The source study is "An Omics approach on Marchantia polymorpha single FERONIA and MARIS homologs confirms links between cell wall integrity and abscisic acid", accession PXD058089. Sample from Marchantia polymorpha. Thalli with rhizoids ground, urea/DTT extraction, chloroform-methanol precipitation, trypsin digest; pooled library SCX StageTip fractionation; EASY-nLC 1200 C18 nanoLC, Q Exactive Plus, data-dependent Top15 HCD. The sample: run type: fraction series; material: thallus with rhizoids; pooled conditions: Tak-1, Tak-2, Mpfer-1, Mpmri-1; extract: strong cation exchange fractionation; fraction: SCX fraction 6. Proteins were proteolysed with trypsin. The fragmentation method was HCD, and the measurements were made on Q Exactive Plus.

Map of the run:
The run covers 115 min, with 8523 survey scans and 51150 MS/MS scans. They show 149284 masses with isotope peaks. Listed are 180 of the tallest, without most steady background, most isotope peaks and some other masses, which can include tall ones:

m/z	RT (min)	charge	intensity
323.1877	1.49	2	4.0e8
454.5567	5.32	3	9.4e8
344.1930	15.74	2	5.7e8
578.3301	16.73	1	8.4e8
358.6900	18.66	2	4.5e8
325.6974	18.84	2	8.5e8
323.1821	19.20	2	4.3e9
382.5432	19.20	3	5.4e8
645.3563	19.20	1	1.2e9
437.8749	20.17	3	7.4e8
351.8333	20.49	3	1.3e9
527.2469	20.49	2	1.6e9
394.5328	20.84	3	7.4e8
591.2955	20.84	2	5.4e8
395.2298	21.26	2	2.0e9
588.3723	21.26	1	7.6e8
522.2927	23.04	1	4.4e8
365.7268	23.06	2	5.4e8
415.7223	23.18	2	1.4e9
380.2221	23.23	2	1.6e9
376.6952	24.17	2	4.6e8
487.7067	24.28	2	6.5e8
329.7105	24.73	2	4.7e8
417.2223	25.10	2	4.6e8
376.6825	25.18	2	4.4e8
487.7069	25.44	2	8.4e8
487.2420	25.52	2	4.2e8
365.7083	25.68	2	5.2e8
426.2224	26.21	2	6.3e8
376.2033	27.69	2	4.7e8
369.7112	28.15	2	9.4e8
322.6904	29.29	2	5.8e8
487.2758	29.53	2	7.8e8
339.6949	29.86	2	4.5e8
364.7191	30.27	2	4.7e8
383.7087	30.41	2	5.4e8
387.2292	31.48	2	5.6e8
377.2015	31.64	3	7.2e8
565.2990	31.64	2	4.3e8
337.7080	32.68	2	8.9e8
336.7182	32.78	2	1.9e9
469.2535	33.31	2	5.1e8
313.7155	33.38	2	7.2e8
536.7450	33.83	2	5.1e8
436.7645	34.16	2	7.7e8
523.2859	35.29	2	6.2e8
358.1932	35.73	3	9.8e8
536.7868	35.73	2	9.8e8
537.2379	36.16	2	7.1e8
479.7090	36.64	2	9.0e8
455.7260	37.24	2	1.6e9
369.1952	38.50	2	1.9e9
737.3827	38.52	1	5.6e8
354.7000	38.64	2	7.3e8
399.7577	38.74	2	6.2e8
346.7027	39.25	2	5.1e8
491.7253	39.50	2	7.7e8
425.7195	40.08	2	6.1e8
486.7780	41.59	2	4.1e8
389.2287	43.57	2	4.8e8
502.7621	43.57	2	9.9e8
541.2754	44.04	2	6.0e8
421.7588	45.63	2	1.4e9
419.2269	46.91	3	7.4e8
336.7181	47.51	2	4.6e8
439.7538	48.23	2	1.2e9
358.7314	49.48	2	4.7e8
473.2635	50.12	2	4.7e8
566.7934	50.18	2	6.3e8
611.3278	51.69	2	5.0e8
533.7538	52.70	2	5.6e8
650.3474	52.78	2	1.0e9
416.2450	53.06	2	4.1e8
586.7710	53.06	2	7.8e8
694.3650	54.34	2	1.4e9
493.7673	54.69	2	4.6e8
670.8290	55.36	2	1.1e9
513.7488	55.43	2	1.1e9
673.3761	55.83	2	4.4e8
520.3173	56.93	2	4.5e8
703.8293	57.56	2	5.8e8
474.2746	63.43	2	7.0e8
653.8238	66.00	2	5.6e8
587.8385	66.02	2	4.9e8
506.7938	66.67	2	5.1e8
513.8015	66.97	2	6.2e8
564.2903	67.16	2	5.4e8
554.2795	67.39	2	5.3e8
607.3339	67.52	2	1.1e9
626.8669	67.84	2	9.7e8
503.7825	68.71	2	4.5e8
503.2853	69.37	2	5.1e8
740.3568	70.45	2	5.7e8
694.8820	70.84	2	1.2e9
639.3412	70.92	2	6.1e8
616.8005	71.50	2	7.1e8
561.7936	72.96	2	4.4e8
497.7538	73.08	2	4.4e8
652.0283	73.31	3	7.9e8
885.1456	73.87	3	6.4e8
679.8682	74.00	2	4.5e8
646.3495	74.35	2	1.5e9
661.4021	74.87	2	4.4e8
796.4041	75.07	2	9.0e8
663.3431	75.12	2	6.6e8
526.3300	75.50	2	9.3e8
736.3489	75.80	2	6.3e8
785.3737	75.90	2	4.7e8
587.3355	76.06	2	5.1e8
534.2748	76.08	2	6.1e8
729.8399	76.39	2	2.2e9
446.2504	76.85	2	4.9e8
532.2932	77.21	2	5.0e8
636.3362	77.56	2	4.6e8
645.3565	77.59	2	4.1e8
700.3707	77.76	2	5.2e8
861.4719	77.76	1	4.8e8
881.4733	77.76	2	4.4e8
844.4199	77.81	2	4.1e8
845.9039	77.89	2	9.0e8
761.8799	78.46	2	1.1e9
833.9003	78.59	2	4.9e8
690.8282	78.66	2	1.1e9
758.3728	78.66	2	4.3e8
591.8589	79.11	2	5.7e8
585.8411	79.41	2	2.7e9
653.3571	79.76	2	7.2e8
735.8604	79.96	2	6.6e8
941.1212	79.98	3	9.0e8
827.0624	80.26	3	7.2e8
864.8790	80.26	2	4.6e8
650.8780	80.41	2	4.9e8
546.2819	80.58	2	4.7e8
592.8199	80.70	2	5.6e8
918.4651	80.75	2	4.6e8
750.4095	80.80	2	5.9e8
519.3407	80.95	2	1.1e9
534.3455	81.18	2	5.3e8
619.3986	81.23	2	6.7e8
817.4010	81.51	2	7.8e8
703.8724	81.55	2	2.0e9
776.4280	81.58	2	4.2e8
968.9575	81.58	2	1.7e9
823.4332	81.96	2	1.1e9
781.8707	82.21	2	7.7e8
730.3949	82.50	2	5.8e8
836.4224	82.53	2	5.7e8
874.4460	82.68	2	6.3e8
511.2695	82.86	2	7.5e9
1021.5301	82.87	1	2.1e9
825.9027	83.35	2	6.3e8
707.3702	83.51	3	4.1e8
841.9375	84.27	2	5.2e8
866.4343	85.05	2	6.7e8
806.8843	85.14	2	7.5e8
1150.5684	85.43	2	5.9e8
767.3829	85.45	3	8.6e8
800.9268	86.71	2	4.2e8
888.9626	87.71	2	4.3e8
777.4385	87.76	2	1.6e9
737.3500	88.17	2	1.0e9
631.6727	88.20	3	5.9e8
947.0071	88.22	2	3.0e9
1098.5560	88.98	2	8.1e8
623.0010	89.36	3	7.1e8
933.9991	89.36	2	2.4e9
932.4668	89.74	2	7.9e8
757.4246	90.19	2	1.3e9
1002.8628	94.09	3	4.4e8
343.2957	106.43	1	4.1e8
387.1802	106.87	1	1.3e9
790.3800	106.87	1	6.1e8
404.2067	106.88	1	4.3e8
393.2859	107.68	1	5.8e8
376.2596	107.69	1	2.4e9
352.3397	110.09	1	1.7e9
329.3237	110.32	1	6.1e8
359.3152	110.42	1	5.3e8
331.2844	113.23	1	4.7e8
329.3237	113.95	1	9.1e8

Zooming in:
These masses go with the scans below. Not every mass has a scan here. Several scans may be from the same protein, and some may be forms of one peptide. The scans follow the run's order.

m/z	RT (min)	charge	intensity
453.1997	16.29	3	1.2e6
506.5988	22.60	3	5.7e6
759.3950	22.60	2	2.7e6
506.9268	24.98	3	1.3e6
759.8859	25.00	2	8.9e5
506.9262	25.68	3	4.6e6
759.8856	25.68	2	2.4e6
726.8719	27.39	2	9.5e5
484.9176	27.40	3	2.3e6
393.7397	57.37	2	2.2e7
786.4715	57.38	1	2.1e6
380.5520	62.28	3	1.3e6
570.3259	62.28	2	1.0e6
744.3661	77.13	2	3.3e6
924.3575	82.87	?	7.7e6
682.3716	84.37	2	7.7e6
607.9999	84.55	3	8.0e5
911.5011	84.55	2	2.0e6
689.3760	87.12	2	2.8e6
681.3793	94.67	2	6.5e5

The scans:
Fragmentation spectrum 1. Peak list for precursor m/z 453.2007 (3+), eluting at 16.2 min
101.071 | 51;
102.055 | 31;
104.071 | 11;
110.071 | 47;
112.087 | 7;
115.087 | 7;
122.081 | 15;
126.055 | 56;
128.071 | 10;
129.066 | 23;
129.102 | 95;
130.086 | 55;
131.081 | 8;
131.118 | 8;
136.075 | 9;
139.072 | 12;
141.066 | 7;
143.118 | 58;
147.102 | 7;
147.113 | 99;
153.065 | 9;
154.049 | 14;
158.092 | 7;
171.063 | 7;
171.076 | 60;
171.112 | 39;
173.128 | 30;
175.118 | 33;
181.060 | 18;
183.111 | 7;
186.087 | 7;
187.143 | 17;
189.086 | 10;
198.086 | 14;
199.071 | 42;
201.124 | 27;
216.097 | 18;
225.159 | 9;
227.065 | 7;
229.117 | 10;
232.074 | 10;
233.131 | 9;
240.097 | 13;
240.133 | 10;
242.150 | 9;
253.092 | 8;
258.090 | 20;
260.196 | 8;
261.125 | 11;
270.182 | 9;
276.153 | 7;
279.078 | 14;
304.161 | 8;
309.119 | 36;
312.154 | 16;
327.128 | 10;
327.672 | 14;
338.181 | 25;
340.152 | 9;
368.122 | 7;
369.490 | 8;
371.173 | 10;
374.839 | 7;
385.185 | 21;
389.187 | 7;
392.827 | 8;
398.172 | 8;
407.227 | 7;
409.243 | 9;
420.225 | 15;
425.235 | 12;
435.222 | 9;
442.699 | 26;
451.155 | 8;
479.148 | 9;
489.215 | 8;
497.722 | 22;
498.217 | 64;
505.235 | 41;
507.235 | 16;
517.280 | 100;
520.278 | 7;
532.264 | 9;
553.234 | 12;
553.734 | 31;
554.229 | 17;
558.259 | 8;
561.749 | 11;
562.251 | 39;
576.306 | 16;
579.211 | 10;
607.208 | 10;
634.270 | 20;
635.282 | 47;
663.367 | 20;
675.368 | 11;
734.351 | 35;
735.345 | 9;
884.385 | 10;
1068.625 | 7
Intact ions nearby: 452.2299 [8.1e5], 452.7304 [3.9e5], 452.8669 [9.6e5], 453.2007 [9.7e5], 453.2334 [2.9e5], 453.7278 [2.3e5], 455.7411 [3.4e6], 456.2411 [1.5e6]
Best match: ESQQDDHPC(+57.02)LK via the M+1 peak - 0.99
Annotated peaks:
m/z 517.280: y4
m/z 147.113: y1
m/z 129.102: y1-18
m/z 498.217: y8-17^2
m/z 130.086: y1-17
m/z 101.071: immonium Q
m/z 110.071: immonium H
m/z 199.071: b2-18
m/z 562.251: y9-18^2 isotope
m/z 102.055: a1
m/z 442.699: y7^2
m/z 497.722: y8-18^2
m/z 385.185: y6^2
m/z 420.225: y3
m/z 327.672: y5^2
m/z 561.749: y9-18^2
m/z 189.086: a2
m/z 884.385: y7
m/z 327.128: b3-18
m/z 371.173: internal PC(+57.02)L
m/z 260.196: y2

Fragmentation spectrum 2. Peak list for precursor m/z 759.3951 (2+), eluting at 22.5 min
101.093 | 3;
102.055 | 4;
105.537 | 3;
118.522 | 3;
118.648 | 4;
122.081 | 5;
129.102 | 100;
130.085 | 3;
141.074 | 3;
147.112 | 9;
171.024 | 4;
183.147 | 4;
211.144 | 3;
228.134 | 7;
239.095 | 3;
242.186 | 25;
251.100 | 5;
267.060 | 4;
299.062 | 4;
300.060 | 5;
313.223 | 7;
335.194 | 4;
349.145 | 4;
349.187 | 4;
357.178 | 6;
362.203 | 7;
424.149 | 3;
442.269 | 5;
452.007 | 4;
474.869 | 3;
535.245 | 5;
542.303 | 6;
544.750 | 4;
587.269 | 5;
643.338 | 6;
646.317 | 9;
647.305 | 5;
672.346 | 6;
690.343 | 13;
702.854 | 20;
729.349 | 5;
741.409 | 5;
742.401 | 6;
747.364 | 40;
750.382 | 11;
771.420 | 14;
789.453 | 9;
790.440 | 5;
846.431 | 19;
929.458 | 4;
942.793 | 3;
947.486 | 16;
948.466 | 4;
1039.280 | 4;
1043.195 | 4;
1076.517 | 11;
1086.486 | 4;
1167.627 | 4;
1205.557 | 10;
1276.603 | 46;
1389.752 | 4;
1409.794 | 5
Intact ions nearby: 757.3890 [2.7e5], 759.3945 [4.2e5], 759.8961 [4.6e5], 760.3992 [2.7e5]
Best match: LKAEETVGPNGSSTK - 0.99
Annotated peaks:
m/z 129.102: y1-18
m/z 1276.603: y13
m/z 747.364: y8
m/z 242.186: b2
m/z 702.854: y14^2
m/z 846.431: y9
m/z 947.486: y10
m/z 771.420: b7
m/z 690.343: y7
m/z 1076.517: y11
m/z 750.382: p-18^2
m/z 1205.557: y12
m/z 147.112: y1
m/z 313.223: b3
m/z 672.346: b6
m/z 442.269: b4
m/z 729.349: y8-18
m/z 102.055: immonium E
m/z 929.458: y10-18
m/z 335.194: y3
m/z 130.085: y1-17

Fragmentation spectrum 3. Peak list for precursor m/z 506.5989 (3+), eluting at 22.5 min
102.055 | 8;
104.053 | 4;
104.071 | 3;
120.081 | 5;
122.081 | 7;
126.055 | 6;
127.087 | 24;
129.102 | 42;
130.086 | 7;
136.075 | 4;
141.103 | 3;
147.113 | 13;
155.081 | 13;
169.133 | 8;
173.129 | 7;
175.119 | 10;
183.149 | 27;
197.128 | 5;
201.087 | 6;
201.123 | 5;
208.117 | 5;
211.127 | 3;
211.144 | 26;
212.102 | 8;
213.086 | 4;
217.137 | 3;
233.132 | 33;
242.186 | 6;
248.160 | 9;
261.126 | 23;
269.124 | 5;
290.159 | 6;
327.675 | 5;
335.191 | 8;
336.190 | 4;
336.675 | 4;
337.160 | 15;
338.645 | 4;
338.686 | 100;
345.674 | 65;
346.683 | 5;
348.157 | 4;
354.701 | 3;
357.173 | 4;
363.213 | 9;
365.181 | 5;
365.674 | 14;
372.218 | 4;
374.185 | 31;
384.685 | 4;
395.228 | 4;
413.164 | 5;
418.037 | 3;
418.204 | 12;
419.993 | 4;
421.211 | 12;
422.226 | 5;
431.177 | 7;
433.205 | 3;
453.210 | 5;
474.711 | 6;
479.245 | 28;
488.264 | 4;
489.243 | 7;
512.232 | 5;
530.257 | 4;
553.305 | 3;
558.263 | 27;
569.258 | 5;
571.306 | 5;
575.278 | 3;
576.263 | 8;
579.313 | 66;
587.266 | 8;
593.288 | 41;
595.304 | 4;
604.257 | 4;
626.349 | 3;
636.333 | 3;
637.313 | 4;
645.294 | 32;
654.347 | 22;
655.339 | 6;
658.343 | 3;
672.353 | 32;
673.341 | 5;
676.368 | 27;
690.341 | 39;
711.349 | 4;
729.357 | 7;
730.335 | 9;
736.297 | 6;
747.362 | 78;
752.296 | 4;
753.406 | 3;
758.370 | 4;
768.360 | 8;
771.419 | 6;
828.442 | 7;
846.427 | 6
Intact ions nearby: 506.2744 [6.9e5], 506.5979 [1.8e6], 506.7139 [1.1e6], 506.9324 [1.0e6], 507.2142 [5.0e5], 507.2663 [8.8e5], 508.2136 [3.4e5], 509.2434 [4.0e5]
Same neutral mass as scan 2, in a different charge state and at about the same time. The peaks in common include scan 2's b2, b6, b7, y1, y3, y7, y8 and y9.
Best match: LKAEETVGPNGSSTK - 0.99
Annotated peaks:
m/z 747.362: y8
m/z 345.674: y7^2
m/z 129.102: y1-18
m/z 593.288: y6
m/z 690.341: y7
m/z 672.353: b6
m/z 374.185: y8^2
m/z 479.245: y5
m/z 127.087: internal GP-28
m/z 654.347: b6-18
m/z 337.160: y7-17^2
m/z 365.674: y8-17^2
m/z 155.081: internal GP
m/z 147.113: y1
m/z 248.160: y2
m/z 730.335: y8-17
m/z 102.055: immonium E
m/z 576.263: y6-17
m/z 335.191: y3
m/z 212.102: internal PN
m/z 431.177: internal AEET
m/z 828.442: b8
m/z 729.357: y8-18
m/z 130.086: y1-17
m/z 173.129: internal TV-28
m/z 846.427: y9
m/z 771.419: b7
m/z 242.186: b2
m/z 201.087: internal AE
m/z 269.124: internal GPN
m/z 422.226: y4
m/z 327.675: b6-18^2
m/z 201.123: internal TV
m/z 571.306: b5
m/z 365.181: y8-18^2
m/z 753.406: b7-18
m/z 575.278: y6-18

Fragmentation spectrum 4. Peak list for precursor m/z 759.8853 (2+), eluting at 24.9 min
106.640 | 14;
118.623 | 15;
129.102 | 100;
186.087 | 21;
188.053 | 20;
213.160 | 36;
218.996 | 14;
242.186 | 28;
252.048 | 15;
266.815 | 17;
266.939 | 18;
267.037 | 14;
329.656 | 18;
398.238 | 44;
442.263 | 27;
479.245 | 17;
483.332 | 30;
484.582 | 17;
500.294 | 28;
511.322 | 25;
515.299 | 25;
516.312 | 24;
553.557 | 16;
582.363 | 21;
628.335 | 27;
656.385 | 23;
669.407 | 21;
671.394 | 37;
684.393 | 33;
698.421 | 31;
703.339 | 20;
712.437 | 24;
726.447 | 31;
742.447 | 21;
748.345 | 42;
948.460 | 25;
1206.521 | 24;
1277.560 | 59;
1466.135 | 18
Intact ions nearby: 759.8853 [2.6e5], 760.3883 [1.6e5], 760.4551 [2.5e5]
Against scan 2, the neutral mass is about 0.98 Da heavier. The peaks in common include that scan's b2 and b4. Shifted by that mass, divided by the ion's charge: scan 2's y8 to 748.345, y10 to 948.460, y14^2 to 703.339.
Best match: LKAEETVGPN(+0.98)GSSTK - 0.85; alternatively another sequence or form - 0.15
Annotated peaks:
m/z 129.102: y1-18
m/z 748.345: y8
m/z 242.186: b2
m/z 442.263: b4
m/z 948.460: y10
m/z 703.339: y14^2
m/z 479.245: y5

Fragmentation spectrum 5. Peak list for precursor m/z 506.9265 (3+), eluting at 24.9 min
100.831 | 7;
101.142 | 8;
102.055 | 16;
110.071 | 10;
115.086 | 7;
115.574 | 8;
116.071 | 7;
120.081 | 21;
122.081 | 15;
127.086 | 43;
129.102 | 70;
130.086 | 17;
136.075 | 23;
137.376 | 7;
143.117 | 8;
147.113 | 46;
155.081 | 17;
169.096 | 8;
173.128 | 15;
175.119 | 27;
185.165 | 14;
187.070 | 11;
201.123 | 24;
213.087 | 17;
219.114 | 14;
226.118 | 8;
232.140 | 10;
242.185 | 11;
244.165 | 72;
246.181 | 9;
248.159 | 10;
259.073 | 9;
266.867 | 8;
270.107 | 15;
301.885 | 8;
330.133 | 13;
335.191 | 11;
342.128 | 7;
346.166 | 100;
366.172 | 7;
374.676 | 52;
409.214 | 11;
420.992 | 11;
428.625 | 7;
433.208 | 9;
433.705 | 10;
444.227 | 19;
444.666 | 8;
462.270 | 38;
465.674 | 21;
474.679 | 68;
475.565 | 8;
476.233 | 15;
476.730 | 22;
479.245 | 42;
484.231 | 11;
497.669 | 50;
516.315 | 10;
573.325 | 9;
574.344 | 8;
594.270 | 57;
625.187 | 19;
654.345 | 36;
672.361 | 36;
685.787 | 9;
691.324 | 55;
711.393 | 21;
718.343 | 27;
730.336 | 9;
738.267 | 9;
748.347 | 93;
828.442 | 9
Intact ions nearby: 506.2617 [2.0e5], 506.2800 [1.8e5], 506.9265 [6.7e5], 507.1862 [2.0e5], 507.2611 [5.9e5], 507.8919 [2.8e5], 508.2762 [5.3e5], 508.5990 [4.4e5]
The same neutral mass as scan 4, at another charge and at about the same time. Shared peaks include that scan's b2, y5 and y8.
Best match: LKAEETVGPN(+0.98)GSSTK - 0.99
Annotated peaks:
m/z 346.166: y7^2
m/z 748.347: y8
m/z 129.102: y1-18
m/z 594.270: y6
m/z 691.324: y7
m/z 374.676: y8^2
m/z 147.113: y1
m/z 479.245: y5
m/z 672.361: b6
m/z 654.345: b6-18
m/z 130.086: y1-17
m/z 102.055: immonium E
m/z 270.107: internal GPN(+0.98)
m/z 335.191: y3
m/z 242.185: b2
m/z 248.159: y2
m/z 730.336: y8-18
m/z 828.442: b8
m/z 116.071: y2-17^2

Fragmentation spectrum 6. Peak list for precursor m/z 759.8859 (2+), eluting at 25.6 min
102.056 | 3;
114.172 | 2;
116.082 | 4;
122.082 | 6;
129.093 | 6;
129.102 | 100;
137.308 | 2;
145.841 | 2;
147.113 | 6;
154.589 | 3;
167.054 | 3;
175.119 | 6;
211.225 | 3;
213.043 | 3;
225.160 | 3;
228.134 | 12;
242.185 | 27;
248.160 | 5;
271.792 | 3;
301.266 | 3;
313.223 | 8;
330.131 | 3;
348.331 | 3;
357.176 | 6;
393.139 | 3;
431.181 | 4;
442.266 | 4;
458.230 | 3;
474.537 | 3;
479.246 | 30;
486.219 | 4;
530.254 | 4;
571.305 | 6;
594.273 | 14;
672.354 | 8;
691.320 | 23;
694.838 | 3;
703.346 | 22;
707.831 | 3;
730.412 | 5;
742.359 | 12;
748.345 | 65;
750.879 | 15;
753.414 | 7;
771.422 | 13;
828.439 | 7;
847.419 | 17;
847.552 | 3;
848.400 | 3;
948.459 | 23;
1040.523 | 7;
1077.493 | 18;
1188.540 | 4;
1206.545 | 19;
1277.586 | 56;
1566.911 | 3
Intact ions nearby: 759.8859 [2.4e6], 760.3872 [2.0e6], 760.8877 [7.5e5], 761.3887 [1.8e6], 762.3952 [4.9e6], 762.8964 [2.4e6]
The same neutral mass as scan 5, at another charge. The peaks in common include scan 5's b6, b8, y1, y2, y5, y6, y7 and y8.
Best match: LKAEETVGPN(+0.98)GSSTK - 0.99
Annotated peaks:
m/z 129.102: y1-18
m/z 748.345: y8
m/z 1277.586: y13
m/z 479.246: y5
m/z 242.185: b2
m/z 948.459: y10
m/z 691.320: y7
m/z 703.346: y14^2
m/z 1206.545: y12
m/z 1077.493: y11
m/z 847.419: y9
m/z 750.879: p-18^2
m/z 594.273: y6
m/z 771.422: b7
m/z 313.223: b3
m/z 672.354: b6
m/z 828.439: b8
m/z 1040.523: b10
m/z 753.414: b7-18
m/z 147.113: y1
m/z 571.305: b5
m/z 248.160: y2
m/z 442.266: b4
m/z 1188.540: y12-18
m/z 530.254: y11-18^2
m/z 102.056: immonium E
m/z 694.838: y14-17^2
m/z 225.160: b2-17
m/z 330.131: internal AEE

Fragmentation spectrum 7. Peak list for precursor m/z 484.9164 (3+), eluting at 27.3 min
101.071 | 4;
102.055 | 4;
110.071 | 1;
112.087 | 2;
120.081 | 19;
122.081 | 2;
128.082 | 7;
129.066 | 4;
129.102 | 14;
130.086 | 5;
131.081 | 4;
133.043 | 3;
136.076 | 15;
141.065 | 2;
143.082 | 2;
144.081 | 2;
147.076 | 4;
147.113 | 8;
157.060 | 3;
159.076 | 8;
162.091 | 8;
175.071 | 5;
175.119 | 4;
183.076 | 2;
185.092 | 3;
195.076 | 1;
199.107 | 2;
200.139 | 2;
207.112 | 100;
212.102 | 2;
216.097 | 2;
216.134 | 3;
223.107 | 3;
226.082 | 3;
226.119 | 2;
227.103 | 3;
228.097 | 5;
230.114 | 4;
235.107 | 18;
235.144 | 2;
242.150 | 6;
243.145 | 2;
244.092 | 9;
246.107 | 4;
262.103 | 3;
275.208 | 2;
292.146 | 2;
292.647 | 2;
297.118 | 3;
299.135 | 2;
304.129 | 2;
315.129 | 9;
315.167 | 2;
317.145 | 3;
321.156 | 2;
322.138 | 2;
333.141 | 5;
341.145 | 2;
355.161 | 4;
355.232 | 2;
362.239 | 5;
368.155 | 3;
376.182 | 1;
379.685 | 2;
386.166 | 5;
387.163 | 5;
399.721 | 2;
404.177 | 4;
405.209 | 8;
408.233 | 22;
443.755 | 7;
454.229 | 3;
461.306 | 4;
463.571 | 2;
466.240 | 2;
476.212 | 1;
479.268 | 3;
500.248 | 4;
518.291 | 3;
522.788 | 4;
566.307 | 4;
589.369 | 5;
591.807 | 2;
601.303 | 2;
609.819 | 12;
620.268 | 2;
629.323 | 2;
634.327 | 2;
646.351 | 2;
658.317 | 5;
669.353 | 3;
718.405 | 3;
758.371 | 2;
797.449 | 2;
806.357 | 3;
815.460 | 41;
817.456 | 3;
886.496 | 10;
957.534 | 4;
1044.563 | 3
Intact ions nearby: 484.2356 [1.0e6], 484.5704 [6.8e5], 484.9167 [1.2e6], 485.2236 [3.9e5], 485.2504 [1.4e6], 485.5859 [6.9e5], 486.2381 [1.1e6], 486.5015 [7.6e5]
Best match: SFSSSAAPEQVSKK - 0.99
Annotated peaks:
m/z 207.112: a2
m/z 815.460: y7
m/z 408.233: y7^2
m/z 120.081: immonium F
m/z 235.107: b2
m/z 129.102: y1-18
m/z 609.819: y12^2
m/z 886.496: y8
m/z 244.092: internal SSS-18
m/z 147.113: y1
m/z 159.076: internal SA
m/z 443.755: y8^2
m/z 228.097: internal SSA-18
m/z 130.086: y1-17
m/z 175.071: internal SS
m/z 589.369: y5
m/z 362.239: y3
m/z 333.141: internal SSSA
m/z 566.307: y11^2
m/z 522.788: y10^2
m/z 131.081: internal SA-28
m/z 147.076: internal SS-28
m/z 246.107: internal SSA
m/z 102.055: immonium E
m/z 957.534: y9
m/z 230.114: internal SAA
m/z 355.161: internal PEQ
m/z 101.071: immonium Q
m/z 461.306: y4
m/z 227.103: internal PE
m/z 454.229: internal PEQV
m/z 1044.563: y10
m/z 718.405: y6
m/z 157.060: internal SS-18
m/z 317.145: internal SSAA
m/z 479.268: y9^2
m/z 216.134: internal SK
m/z 669.353: internal PEQVSK
m/z 262.103: internal SSS
m/z 601.303: y12-17^2
m/z 143.082: internal AA
m/z 141.065: internal SA-18
m/z 212.102: internal SAA-18
m/z 275.208: y2
m/z 620.268: b7-18
m/z 797.449: y7-18
m/z 304.129: b3-18
m/z 322.138: b3
m/z 199.107: internal PE-28
m/z 315.167: internal QVS
m/z 399.721: y7-17^2

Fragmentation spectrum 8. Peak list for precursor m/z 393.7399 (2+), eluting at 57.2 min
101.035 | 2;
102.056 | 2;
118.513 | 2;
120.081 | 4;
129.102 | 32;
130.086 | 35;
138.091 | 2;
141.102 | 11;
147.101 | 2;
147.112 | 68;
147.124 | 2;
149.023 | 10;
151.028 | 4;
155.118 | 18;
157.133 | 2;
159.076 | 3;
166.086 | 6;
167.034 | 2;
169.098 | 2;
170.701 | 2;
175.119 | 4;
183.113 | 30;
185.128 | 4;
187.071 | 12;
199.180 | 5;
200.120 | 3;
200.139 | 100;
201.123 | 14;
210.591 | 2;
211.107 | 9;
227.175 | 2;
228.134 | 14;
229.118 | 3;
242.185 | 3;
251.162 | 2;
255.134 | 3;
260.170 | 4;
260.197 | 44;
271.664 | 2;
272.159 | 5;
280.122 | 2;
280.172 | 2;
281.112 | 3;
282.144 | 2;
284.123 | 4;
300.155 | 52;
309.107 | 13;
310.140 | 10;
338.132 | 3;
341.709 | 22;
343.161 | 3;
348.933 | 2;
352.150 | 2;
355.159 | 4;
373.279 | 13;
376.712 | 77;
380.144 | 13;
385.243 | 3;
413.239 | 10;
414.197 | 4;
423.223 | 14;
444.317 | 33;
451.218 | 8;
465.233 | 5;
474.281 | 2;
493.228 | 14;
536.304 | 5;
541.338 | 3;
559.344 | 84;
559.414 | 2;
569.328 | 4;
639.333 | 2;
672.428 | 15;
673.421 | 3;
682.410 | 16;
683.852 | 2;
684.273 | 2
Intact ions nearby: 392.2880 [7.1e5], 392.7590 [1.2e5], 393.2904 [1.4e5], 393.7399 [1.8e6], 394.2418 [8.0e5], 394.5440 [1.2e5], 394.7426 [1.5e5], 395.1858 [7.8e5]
Best match: NLDALIK - 0.99
Annotated peaks:
m/z 200.139: a2
m/z 559.344: y5
m/z 147.112: y1
m/z 300.155: internal LDA
m/z 260.197: y2
m/z 130.086: y1-17
m/z 444.317: y4
m/z 129.102: y1-18
m/z 672.428: y6
m/z 201.123: internal LD-28
m/z 228.134: b2
m/z 373.279: y3
m/z 187.071: internal DA
m/z 413.239: internal LDAL
m/z 211.107: b2-17
m/z 199.180: internal LI-28
m/z 185.128: internal AL
m/z 414.197: b4
m/z 159.076: internal DA-28
m/z 343.161: b3
m/z 242.185: y2-18
m/z 541.338: y5-18
m/z 229.118: internal LD
m/z 157.133: internal AL-28
m/z 227.175: internal LI
m/z 271.664: y5-17^2
m/z 280.172: y5^2

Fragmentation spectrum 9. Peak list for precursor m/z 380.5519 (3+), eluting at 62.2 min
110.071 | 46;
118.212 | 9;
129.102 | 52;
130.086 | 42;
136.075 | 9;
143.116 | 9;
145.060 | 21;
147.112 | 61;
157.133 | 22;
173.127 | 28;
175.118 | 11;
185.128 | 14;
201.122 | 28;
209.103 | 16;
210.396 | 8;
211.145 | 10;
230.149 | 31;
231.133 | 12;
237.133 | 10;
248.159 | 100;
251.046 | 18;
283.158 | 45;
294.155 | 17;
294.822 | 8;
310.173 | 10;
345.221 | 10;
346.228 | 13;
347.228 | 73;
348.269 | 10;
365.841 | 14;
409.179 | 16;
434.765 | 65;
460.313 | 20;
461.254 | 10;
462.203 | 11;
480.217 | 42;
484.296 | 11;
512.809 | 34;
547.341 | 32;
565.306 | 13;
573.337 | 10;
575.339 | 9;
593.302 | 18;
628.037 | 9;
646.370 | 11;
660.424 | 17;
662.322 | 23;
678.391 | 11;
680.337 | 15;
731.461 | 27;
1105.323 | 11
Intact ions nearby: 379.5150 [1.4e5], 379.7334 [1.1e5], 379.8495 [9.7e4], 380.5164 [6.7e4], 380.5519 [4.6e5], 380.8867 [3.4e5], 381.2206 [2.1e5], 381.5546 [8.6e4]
Best match: N(+0.98)GVHALSLVTK - 0.99
Annotated peaks:
m/z 248.159: y2
m/z 347.228: y3
m/z 434.765: y8^2
m/z 147.112: y1
m/z 129.102: y1-18
m/z 110.071: immonium H
m/z 480.217: b5
m/z 130.086: y1-17
m/z 512.809: y10^2
m/z 547.341: y5
m/z 230.149: y2-18
m/z 201.122: internal LS
m/z 173.127: internal LS-28
m/z 731.461: y7
m/z 662.322: b7-18
m/z 157.133: internal AL-28
m/z 145.060: a2
m/z 460.313: y4
m/z 593.302: b6
m/z 294.155: internal GVH
m/z 660.424: y6
m/z 209.103: internal HA
m/z 409.179: b4
m/z 680.337: b7
m/z 185.128: internal AL
m/z 565.306: a6
m/z 231.133: y2-17
m/z 462.203: b5-18
m/z 484.296: y9^2
m/z 237.133: internal VH

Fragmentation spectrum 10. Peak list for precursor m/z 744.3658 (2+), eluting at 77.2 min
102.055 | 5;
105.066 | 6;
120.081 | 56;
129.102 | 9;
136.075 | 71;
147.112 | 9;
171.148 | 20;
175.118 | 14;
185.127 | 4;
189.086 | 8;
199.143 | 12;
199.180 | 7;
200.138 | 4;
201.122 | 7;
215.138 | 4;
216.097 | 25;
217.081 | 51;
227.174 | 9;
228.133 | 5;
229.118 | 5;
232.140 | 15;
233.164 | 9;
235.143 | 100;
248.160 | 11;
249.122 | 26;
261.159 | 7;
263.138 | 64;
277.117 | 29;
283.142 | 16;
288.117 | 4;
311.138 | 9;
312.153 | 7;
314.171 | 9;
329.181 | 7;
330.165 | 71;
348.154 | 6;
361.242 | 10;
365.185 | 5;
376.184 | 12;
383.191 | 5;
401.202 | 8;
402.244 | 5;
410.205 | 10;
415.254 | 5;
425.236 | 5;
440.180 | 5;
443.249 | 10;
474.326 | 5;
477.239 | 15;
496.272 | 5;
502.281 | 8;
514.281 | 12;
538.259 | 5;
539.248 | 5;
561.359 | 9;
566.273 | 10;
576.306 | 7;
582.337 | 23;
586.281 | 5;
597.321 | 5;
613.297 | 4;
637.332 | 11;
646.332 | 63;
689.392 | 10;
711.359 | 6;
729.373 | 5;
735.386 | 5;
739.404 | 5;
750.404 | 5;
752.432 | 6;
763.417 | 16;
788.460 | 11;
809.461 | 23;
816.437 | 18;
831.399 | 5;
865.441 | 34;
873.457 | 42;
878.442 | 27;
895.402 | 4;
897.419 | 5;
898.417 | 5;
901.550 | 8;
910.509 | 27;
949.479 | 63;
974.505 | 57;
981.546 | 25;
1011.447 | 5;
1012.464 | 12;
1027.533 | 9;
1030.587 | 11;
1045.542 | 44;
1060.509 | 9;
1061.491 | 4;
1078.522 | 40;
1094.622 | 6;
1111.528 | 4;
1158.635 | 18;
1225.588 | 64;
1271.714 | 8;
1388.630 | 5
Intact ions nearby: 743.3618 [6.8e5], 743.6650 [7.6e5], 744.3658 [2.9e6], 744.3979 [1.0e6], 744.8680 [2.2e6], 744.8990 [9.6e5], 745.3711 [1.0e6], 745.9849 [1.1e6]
Best match: VYFEADSDSLLTK - 0.99
Annotated peaks:
m/z 235.143: a2
m/z 136.075: immonium Y
m/z 263.138: b2
m/z 1225.588: y11
m/z 949.479: y9
m/z 120.081: immonium F
m/z 1078.522: y10
m/z 878.442: y8
m/z 763.417: y7
m/z 248.160: y2
m/z 361.242: y3
m/z 410.205: b3
m/z 147.112: y1
m/z 561.359: y5
m/z 129.102: y1-18
m/z 1060.509: y10-18
m/z 348.154: internal FEA
m/z 440.180: internal YFE
m/z 415.254: internal SLLT
m/z 102.055: immonium E
m/z 474.326: y4
m/z 539.248: b4
m/z 1061.491: y10-17
m/z 613.297: y11^2
Likely interfering peptide: SELLATGGIPM(+15.99)GIGR/2 at m/z 744.40, with y1 175.118, b2 217.081, y2 232.140, b3 330.165, y4 402.244, b4 443.249, b5 514.281, y6 646.332, b8 729.373, y8 816.437, y9 873.457, y10 974.505, y11 1045.542, y13 1271.714

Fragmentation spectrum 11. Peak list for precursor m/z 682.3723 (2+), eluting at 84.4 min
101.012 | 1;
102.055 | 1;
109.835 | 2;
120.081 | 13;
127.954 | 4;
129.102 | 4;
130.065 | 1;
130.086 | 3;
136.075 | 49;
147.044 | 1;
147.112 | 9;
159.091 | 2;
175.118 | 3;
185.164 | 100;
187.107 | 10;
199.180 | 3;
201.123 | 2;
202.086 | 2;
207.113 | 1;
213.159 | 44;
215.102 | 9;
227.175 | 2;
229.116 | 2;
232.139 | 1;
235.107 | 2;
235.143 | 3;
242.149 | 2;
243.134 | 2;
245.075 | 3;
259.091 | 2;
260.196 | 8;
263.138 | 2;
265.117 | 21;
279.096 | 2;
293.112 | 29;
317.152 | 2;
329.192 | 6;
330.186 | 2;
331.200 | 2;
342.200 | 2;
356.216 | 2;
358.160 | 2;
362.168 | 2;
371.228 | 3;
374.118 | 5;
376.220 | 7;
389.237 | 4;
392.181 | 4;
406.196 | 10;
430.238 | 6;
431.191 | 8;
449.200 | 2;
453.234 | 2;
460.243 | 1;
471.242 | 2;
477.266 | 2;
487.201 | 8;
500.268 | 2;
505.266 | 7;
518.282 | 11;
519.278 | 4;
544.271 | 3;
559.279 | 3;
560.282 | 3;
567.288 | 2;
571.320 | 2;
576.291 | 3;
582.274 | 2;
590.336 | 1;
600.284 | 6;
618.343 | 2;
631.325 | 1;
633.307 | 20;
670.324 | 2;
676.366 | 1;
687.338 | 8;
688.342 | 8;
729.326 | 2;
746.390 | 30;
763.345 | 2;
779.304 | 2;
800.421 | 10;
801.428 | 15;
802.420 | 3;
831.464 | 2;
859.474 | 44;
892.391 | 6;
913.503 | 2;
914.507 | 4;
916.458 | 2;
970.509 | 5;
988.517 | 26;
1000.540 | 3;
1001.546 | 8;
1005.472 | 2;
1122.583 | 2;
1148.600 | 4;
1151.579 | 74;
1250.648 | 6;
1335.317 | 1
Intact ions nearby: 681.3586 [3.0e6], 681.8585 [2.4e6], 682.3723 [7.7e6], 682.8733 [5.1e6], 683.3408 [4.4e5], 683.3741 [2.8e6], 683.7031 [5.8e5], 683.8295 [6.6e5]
Best match: LVYELLDEEIK - 0.99
Annotated peaks:
m/z 185.164: a2
m/z 1151.579: y9
m/z 136.075: immonium Y
m/z 859.474: y7
m/z 213.159: b2
m/z 746.390: y6
m/z 293.112: internal YE
m/z 988.517: y8
m/z 265.117: internal YE-28
m/z 633.307: y5
m/z 518.282: y4
m/z 406.196: internal YEL
m/z 147.112: y1
m/z 260.196: y2
m/z 487.201: internal LDEE
m/z 376.220: b3
m/z 505.266: b4
m/z 1250.648: y10
m/z 430.238: y7^2
m/z 374.118: internal DEE
m/z 970.509: y8-18
m/z 129.102: y1-18
m/z 389.237: y3
m/z 519.278: internal YELL
m/z 392.181: internal VYE
m/z 130.086: y1-17
m/z 235.143: internal VY-28
m/z 199.180: internal LL-28
m/z 576.291: y9^2
m/z 371.228: y3-18
m/z 245.075: internal DE
m/z 500.268: y4-18
m/z 342.200: internal LLD
m/z 227.175: internal LL
m/z 358.160: internal LDE
m/z 477.266: a4
m/z 263.138: internal VY
m/z 471.242: internal ELLD
m/z 243.134: internal EL
m/z 229.116: internal LD
m/z 259.091: internal EE
m/z 201.123: internal LD-28
m/z 618.343: b5
m/z 567.288: y9-18^2
m/z 356.216: internal ELL
m/z 102.055: immonium E

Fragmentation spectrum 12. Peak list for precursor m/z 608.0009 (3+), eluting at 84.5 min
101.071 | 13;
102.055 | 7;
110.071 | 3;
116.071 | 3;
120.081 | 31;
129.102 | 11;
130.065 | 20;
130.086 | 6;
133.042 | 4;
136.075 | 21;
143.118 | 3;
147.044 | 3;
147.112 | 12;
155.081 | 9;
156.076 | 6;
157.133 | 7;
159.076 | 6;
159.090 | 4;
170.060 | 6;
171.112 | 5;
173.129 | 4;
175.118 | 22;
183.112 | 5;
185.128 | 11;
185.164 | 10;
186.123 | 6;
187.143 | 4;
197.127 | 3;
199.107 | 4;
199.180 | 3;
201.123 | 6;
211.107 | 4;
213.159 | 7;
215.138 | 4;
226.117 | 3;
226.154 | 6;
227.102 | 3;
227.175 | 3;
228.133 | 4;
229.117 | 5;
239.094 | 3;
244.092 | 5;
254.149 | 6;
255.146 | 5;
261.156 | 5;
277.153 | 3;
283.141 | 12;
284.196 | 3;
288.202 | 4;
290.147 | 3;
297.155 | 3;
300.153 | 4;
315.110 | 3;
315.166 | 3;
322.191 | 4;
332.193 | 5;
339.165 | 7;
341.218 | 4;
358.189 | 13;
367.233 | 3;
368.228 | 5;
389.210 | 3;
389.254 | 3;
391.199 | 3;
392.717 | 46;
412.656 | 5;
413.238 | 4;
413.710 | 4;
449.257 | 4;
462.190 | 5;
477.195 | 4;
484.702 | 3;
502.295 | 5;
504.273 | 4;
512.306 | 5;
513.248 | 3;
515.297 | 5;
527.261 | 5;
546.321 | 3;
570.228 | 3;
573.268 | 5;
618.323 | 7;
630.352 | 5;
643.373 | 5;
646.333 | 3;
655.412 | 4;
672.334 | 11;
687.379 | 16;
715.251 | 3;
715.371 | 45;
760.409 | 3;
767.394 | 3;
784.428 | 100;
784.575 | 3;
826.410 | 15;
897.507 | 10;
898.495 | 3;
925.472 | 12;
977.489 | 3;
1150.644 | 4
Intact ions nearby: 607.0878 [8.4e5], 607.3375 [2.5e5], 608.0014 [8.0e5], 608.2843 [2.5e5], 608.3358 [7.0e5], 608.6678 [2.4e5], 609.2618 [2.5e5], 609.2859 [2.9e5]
Best match: IAVEVC(+57.02)PGVIPGQLVDR - 0.99
Annotated peaks:
m/z 784.428: y7
m/z 392.717: y7^2
m/z 175.118: y1
m/z 687.379: y6
m/z 826.410: b8
m/z 101.071: immonium Q
m/z 925.472: b9
m/z 283.141: internal PGQ
m/z 672.334: b6
m/z 185.128: b2
m/z 897.507: y8
m/z 157.133: a2
m/z 102.055: immonium E
m/z 254.149: internal PGV
m/z 630.352: y5
m/z 502.295: y4
m/z 512.306: b5
m/z 413.238: b4
m/z 449.257: y8^2
m/z 1150.644: y11
m/z 300.153: internal AVE
m/z 341.218: internal QLV
m/z 133.042: immonium C(cam)
m/z 389.210: y3
m/z 284.196: b3
m/z 315.110: internal C(+57.02)PG
m/z 367.233: internal PGVI
m/z 767.394: y7-17
m/z 290.147: y2

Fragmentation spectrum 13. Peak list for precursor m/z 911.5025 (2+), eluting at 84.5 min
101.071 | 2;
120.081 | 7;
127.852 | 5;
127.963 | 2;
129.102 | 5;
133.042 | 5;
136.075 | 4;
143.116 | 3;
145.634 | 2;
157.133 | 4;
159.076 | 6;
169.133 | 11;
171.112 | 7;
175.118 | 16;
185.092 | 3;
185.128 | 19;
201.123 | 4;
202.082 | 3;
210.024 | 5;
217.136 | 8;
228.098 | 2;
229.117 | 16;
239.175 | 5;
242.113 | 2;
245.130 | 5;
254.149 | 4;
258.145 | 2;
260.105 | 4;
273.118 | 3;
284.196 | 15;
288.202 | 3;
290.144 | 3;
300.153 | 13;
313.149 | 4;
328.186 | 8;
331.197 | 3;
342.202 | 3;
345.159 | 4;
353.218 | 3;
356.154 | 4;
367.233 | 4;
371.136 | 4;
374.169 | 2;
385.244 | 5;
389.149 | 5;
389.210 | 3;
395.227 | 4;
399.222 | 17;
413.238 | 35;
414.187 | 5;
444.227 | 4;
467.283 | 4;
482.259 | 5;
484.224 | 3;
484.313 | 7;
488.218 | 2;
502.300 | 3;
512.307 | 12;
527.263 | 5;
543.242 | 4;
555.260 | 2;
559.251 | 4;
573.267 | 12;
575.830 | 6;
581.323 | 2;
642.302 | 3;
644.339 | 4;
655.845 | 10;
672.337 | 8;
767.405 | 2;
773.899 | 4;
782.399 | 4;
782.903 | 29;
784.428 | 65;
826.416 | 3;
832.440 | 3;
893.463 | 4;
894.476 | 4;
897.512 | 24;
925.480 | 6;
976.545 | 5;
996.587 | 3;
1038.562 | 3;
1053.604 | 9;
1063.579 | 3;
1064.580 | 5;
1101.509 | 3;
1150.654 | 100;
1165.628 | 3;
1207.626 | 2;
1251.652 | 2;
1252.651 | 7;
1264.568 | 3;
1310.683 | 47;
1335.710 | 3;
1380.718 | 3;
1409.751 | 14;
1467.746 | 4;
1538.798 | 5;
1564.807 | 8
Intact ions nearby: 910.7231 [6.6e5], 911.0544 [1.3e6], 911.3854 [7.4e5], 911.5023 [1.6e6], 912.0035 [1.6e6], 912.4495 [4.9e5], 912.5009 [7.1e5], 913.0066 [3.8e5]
Same neutral mass as scan 12, at another charge and at about the same time. Recurring here: that scan's b9, y1, y2, y3, y4, y7, y8 and y11.
Best match: IAVEVC(+57.02)PGVIPGQLVDR - 0.99
Annotated peaks:
m/z 1150.654: y11
m/z 784.428: y7
m/z 1310.683: y12
m/z 413.238: b4
m/z 897.512: y8
m/z 185.128: b2
m/z 399.222: internal AVEV
m/z 175.118: y1
m/z 229.117: internal VE
m/z 284.196: b3
m/z 1409.751: y13
m/z 300.153: internal AVE
m/z 512.307: b5
m/z 655.845: y12^2
m/z 1053.604: y10
m/z 328.186: internal VEV
m/z 672.337: b6
m/z 484.313: a5
m/z 171.112: internal AV
m/z 575.830: y11^2
m/z 925.480: b9
m/z 389.149: internal EVC(+57.02)
m/z 385.244: a4
m/z 133.042: immonium C(cam)
m/z 1538.798: y14
m/z 367.233: internal PGVI
m/z 201.123: internal VE-28
m/z 254.149: internal PGV
m/z 395.227: b4-18
m/z 644.339: a6
m/z 157.133: a2
m/z 371.136: internal EVC(+57.02)-18
m/z 260.105: internal VC(+57.02)
m/z 996.587: y9
m/z 290.144: y2
m/z 143.116: internal AV-28
m/z 389.210: y3
m/z 502.300: y4
m/z 273.118: y2-17
m/z 826.416: b8
m/z 1038.562: b10
m/z 101.071: immonium Q
m/z 767.405: y7-17
m/z 488.218: internal VEVC(+57.02)

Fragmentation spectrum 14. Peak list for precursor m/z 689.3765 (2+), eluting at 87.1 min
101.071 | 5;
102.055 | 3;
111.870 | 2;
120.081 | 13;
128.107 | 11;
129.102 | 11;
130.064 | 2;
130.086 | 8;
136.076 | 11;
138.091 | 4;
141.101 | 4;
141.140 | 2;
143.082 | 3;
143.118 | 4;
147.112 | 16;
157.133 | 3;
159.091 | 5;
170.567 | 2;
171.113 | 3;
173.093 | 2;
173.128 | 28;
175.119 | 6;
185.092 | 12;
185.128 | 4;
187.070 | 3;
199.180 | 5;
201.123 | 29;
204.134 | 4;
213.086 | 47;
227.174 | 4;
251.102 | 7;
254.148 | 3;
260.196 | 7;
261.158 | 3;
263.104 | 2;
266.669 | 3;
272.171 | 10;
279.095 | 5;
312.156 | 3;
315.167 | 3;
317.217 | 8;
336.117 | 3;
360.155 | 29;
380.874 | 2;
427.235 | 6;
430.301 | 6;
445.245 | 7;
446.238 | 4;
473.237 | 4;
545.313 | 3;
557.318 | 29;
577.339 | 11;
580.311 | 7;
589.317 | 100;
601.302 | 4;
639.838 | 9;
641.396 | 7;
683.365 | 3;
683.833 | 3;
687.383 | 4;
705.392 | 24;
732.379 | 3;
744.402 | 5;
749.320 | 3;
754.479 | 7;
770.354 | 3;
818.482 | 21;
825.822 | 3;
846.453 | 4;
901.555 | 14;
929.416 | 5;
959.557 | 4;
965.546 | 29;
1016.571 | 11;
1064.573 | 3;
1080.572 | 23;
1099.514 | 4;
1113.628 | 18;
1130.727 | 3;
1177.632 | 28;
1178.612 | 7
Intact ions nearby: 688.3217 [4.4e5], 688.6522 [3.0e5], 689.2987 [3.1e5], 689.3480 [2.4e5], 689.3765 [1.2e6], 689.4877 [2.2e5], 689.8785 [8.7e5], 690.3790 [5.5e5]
Best match: VTPDFIQM(+15.99)LGLK - 0.99
Annotated peaks:
m/z 589.317: y10^2
m/z 213.086: internal PD
m/z 557.318: y10-64^2
m/z 965.546: y8
m/z 360.155: internal PDF
m/z 201.123: b2
m/z 173.128: a2
m/z 1177.632: y10
m/z 705.392: y6
m/z 1080.572: y9
m/z 818.482: y7
m/z 1113.628: y10-64
m/z 147.112: y1
m/z 120.081: immonium F
m/z 185.092: internal PD-28
m/z 1016.571: y9-64
m/z 577.339: y5
m/z 129.102: y1-18
m/z 639.838: y11^2
m/z 317.217: y3
m/z 130.086: y1-17
m/z 580.311: y10-18^2
m/z 754.479: y7-64
m/z 641.396: y6-64
m/z 260.196: y2
m/z 430.301: y4
m/z 101.071: immonium Q
m/z 473.237: internal PDFI
m/z 143.118: internal LG-28
m/z 261.158: internal FI
m/z 171.113: internal LG
m/z 263.104: internal DF

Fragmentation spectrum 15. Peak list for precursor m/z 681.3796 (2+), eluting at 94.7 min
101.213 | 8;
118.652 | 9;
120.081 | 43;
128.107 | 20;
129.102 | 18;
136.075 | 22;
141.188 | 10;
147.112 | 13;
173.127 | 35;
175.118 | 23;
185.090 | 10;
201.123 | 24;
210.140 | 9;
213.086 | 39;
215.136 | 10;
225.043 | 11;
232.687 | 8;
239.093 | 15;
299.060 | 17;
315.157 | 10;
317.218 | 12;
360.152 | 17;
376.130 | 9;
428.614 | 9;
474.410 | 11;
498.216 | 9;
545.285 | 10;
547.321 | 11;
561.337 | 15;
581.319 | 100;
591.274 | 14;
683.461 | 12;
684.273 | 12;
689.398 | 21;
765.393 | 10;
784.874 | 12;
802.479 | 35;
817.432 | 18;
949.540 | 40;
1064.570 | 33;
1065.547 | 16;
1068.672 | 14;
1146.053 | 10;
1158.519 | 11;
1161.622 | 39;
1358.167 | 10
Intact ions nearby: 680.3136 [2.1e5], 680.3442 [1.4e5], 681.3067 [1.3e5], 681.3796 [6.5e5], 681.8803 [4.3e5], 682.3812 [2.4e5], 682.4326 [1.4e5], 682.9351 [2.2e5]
Compared with scan 14, this peptide measures about 15.99 Da lighter. Recurring here: scan 14's b2, y1 and y3. Shifted by that mass: scan 14's y5 to 561.337, y6 to 689.398, y7 to 802.479, y8 to 949.540, y9 to 1064.570.
Best match: VTPDFIQMLGLK - 0.99
Annotated peaks:
m/z 581.319: y10^2
m/z 120.081: immonium F
m/z 949.540: y8
m/z 213.086: internal PD
m/z 1161.622: y10
m/z 173.127: a2
m/z 802.479: y7
m/z 1064.570: y9
m/z 201.123: b2
m/z 689.398: y6
m/z 129.102: y1-18
m/z 360.152: internal PDF
m/z 561.337: y5
m/z 147.112: y1
m/z 317.218: y3
m/z 185.090: internal PD-28

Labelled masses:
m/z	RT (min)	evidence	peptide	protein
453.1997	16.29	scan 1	ESQQDDHPC(+57.02)LK via the M+1 peak	Glycosyltransferase (A0A176VYL1)
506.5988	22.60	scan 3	LKAEETVGPNGSSTK	Glycosyltransferase (A0A176VYL1)
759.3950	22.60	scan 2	LKAEETVGPNGSSTK	Glycosyltransferase (A0A176VYL1)
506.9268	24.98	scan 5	LKAEETVGPN(+0.98)GSSTK	Glycosyltransferase (A0A176VYL1)
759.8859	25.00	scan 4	LKAEETVGPN(+0.98)GSSTK	Glycosyltransferase (A0A176VYL1)
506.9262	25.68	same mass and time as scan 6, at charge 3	LKAEETVGPN(+0.98)GSSTK	Glycosyltransferase (A0A176VYL1)
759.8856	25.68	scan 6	LKAEETVGPN(+0.98)GSSTK	Glycosyltransferase (A0A176VYL1)
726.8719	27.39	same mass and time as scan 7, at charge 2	SFSSSAAPEQVSKK	Fe-S metabolism associated domain-containing protein (A0AAF6C0Z7)
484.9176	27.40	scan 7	SFSSSAAPEQVSKK	Fe-S metabolism associated domain-containing protein (A0AAF6C0Z7)
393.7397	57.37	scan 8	NLDALIK	Glycosyltransferase (A0A176VYL1)
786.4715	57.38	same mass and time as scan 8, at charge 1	NLDALIK	Glycosyltransferase (A0A176VYL1)
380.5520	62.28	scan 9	N(+0.98)GVHALSLVTK	Fe-S metabolism associated domain-containing protein (A0AAF6C0Z7)
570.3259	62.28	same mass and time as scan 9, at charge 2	N(+0.98)GVHALSLVTK	Fe-S metabolism associated domain-containing protein (A0AAF6C0Z7)
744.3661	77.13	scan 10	VYFEADSDSLLTK	Fe-S metabolism associated domain-containing protein (A0AAF6C0Z7)
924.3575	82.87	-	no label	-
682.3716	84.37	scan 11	LVYELLDEEIK	Fe-S metabolism associated domain-containing protein (A0AAF6C0Z7)
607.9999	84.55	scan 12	IAVEVC(+57.02)PGVIPGQLVDR	Glycosyltransferase (A0A176VYL1)
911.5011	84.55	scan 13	IAVEVC(+57.02)PGVIPGQLVDR	Glycosyltransferase (A0A176VYL1)
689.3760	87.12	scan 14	VTPDFIQM(+15.99)LGLK	Fe-S metabolism associated domain-containing protein (A0AAF6C0Z7)
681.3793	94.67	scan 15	VTPDFIQMLGLK	Fe-S metabolism associated domain-containing protein (A0AAF6C0Z7)

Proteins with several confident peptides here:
- Scans 1, 2, 3, 4, 5, 6, 8, 12 and 13: 4 peptides of Glycosyltransferase (AXG93_2145s1990, A0A176VYL1). These scans cover residues 214-220, 275-285, 421-437 and 465-479 of its 504 residues.
- Scans 7, 9, 10, 11, 14 and 15: 5 peptides of Fe-S metabolism associated domain-containing protein (Mp_7g18130, A0AAF6C0Z7). These scans cover residues 162-174, 195-206, 272-285 and 345-366 of its 373 residues.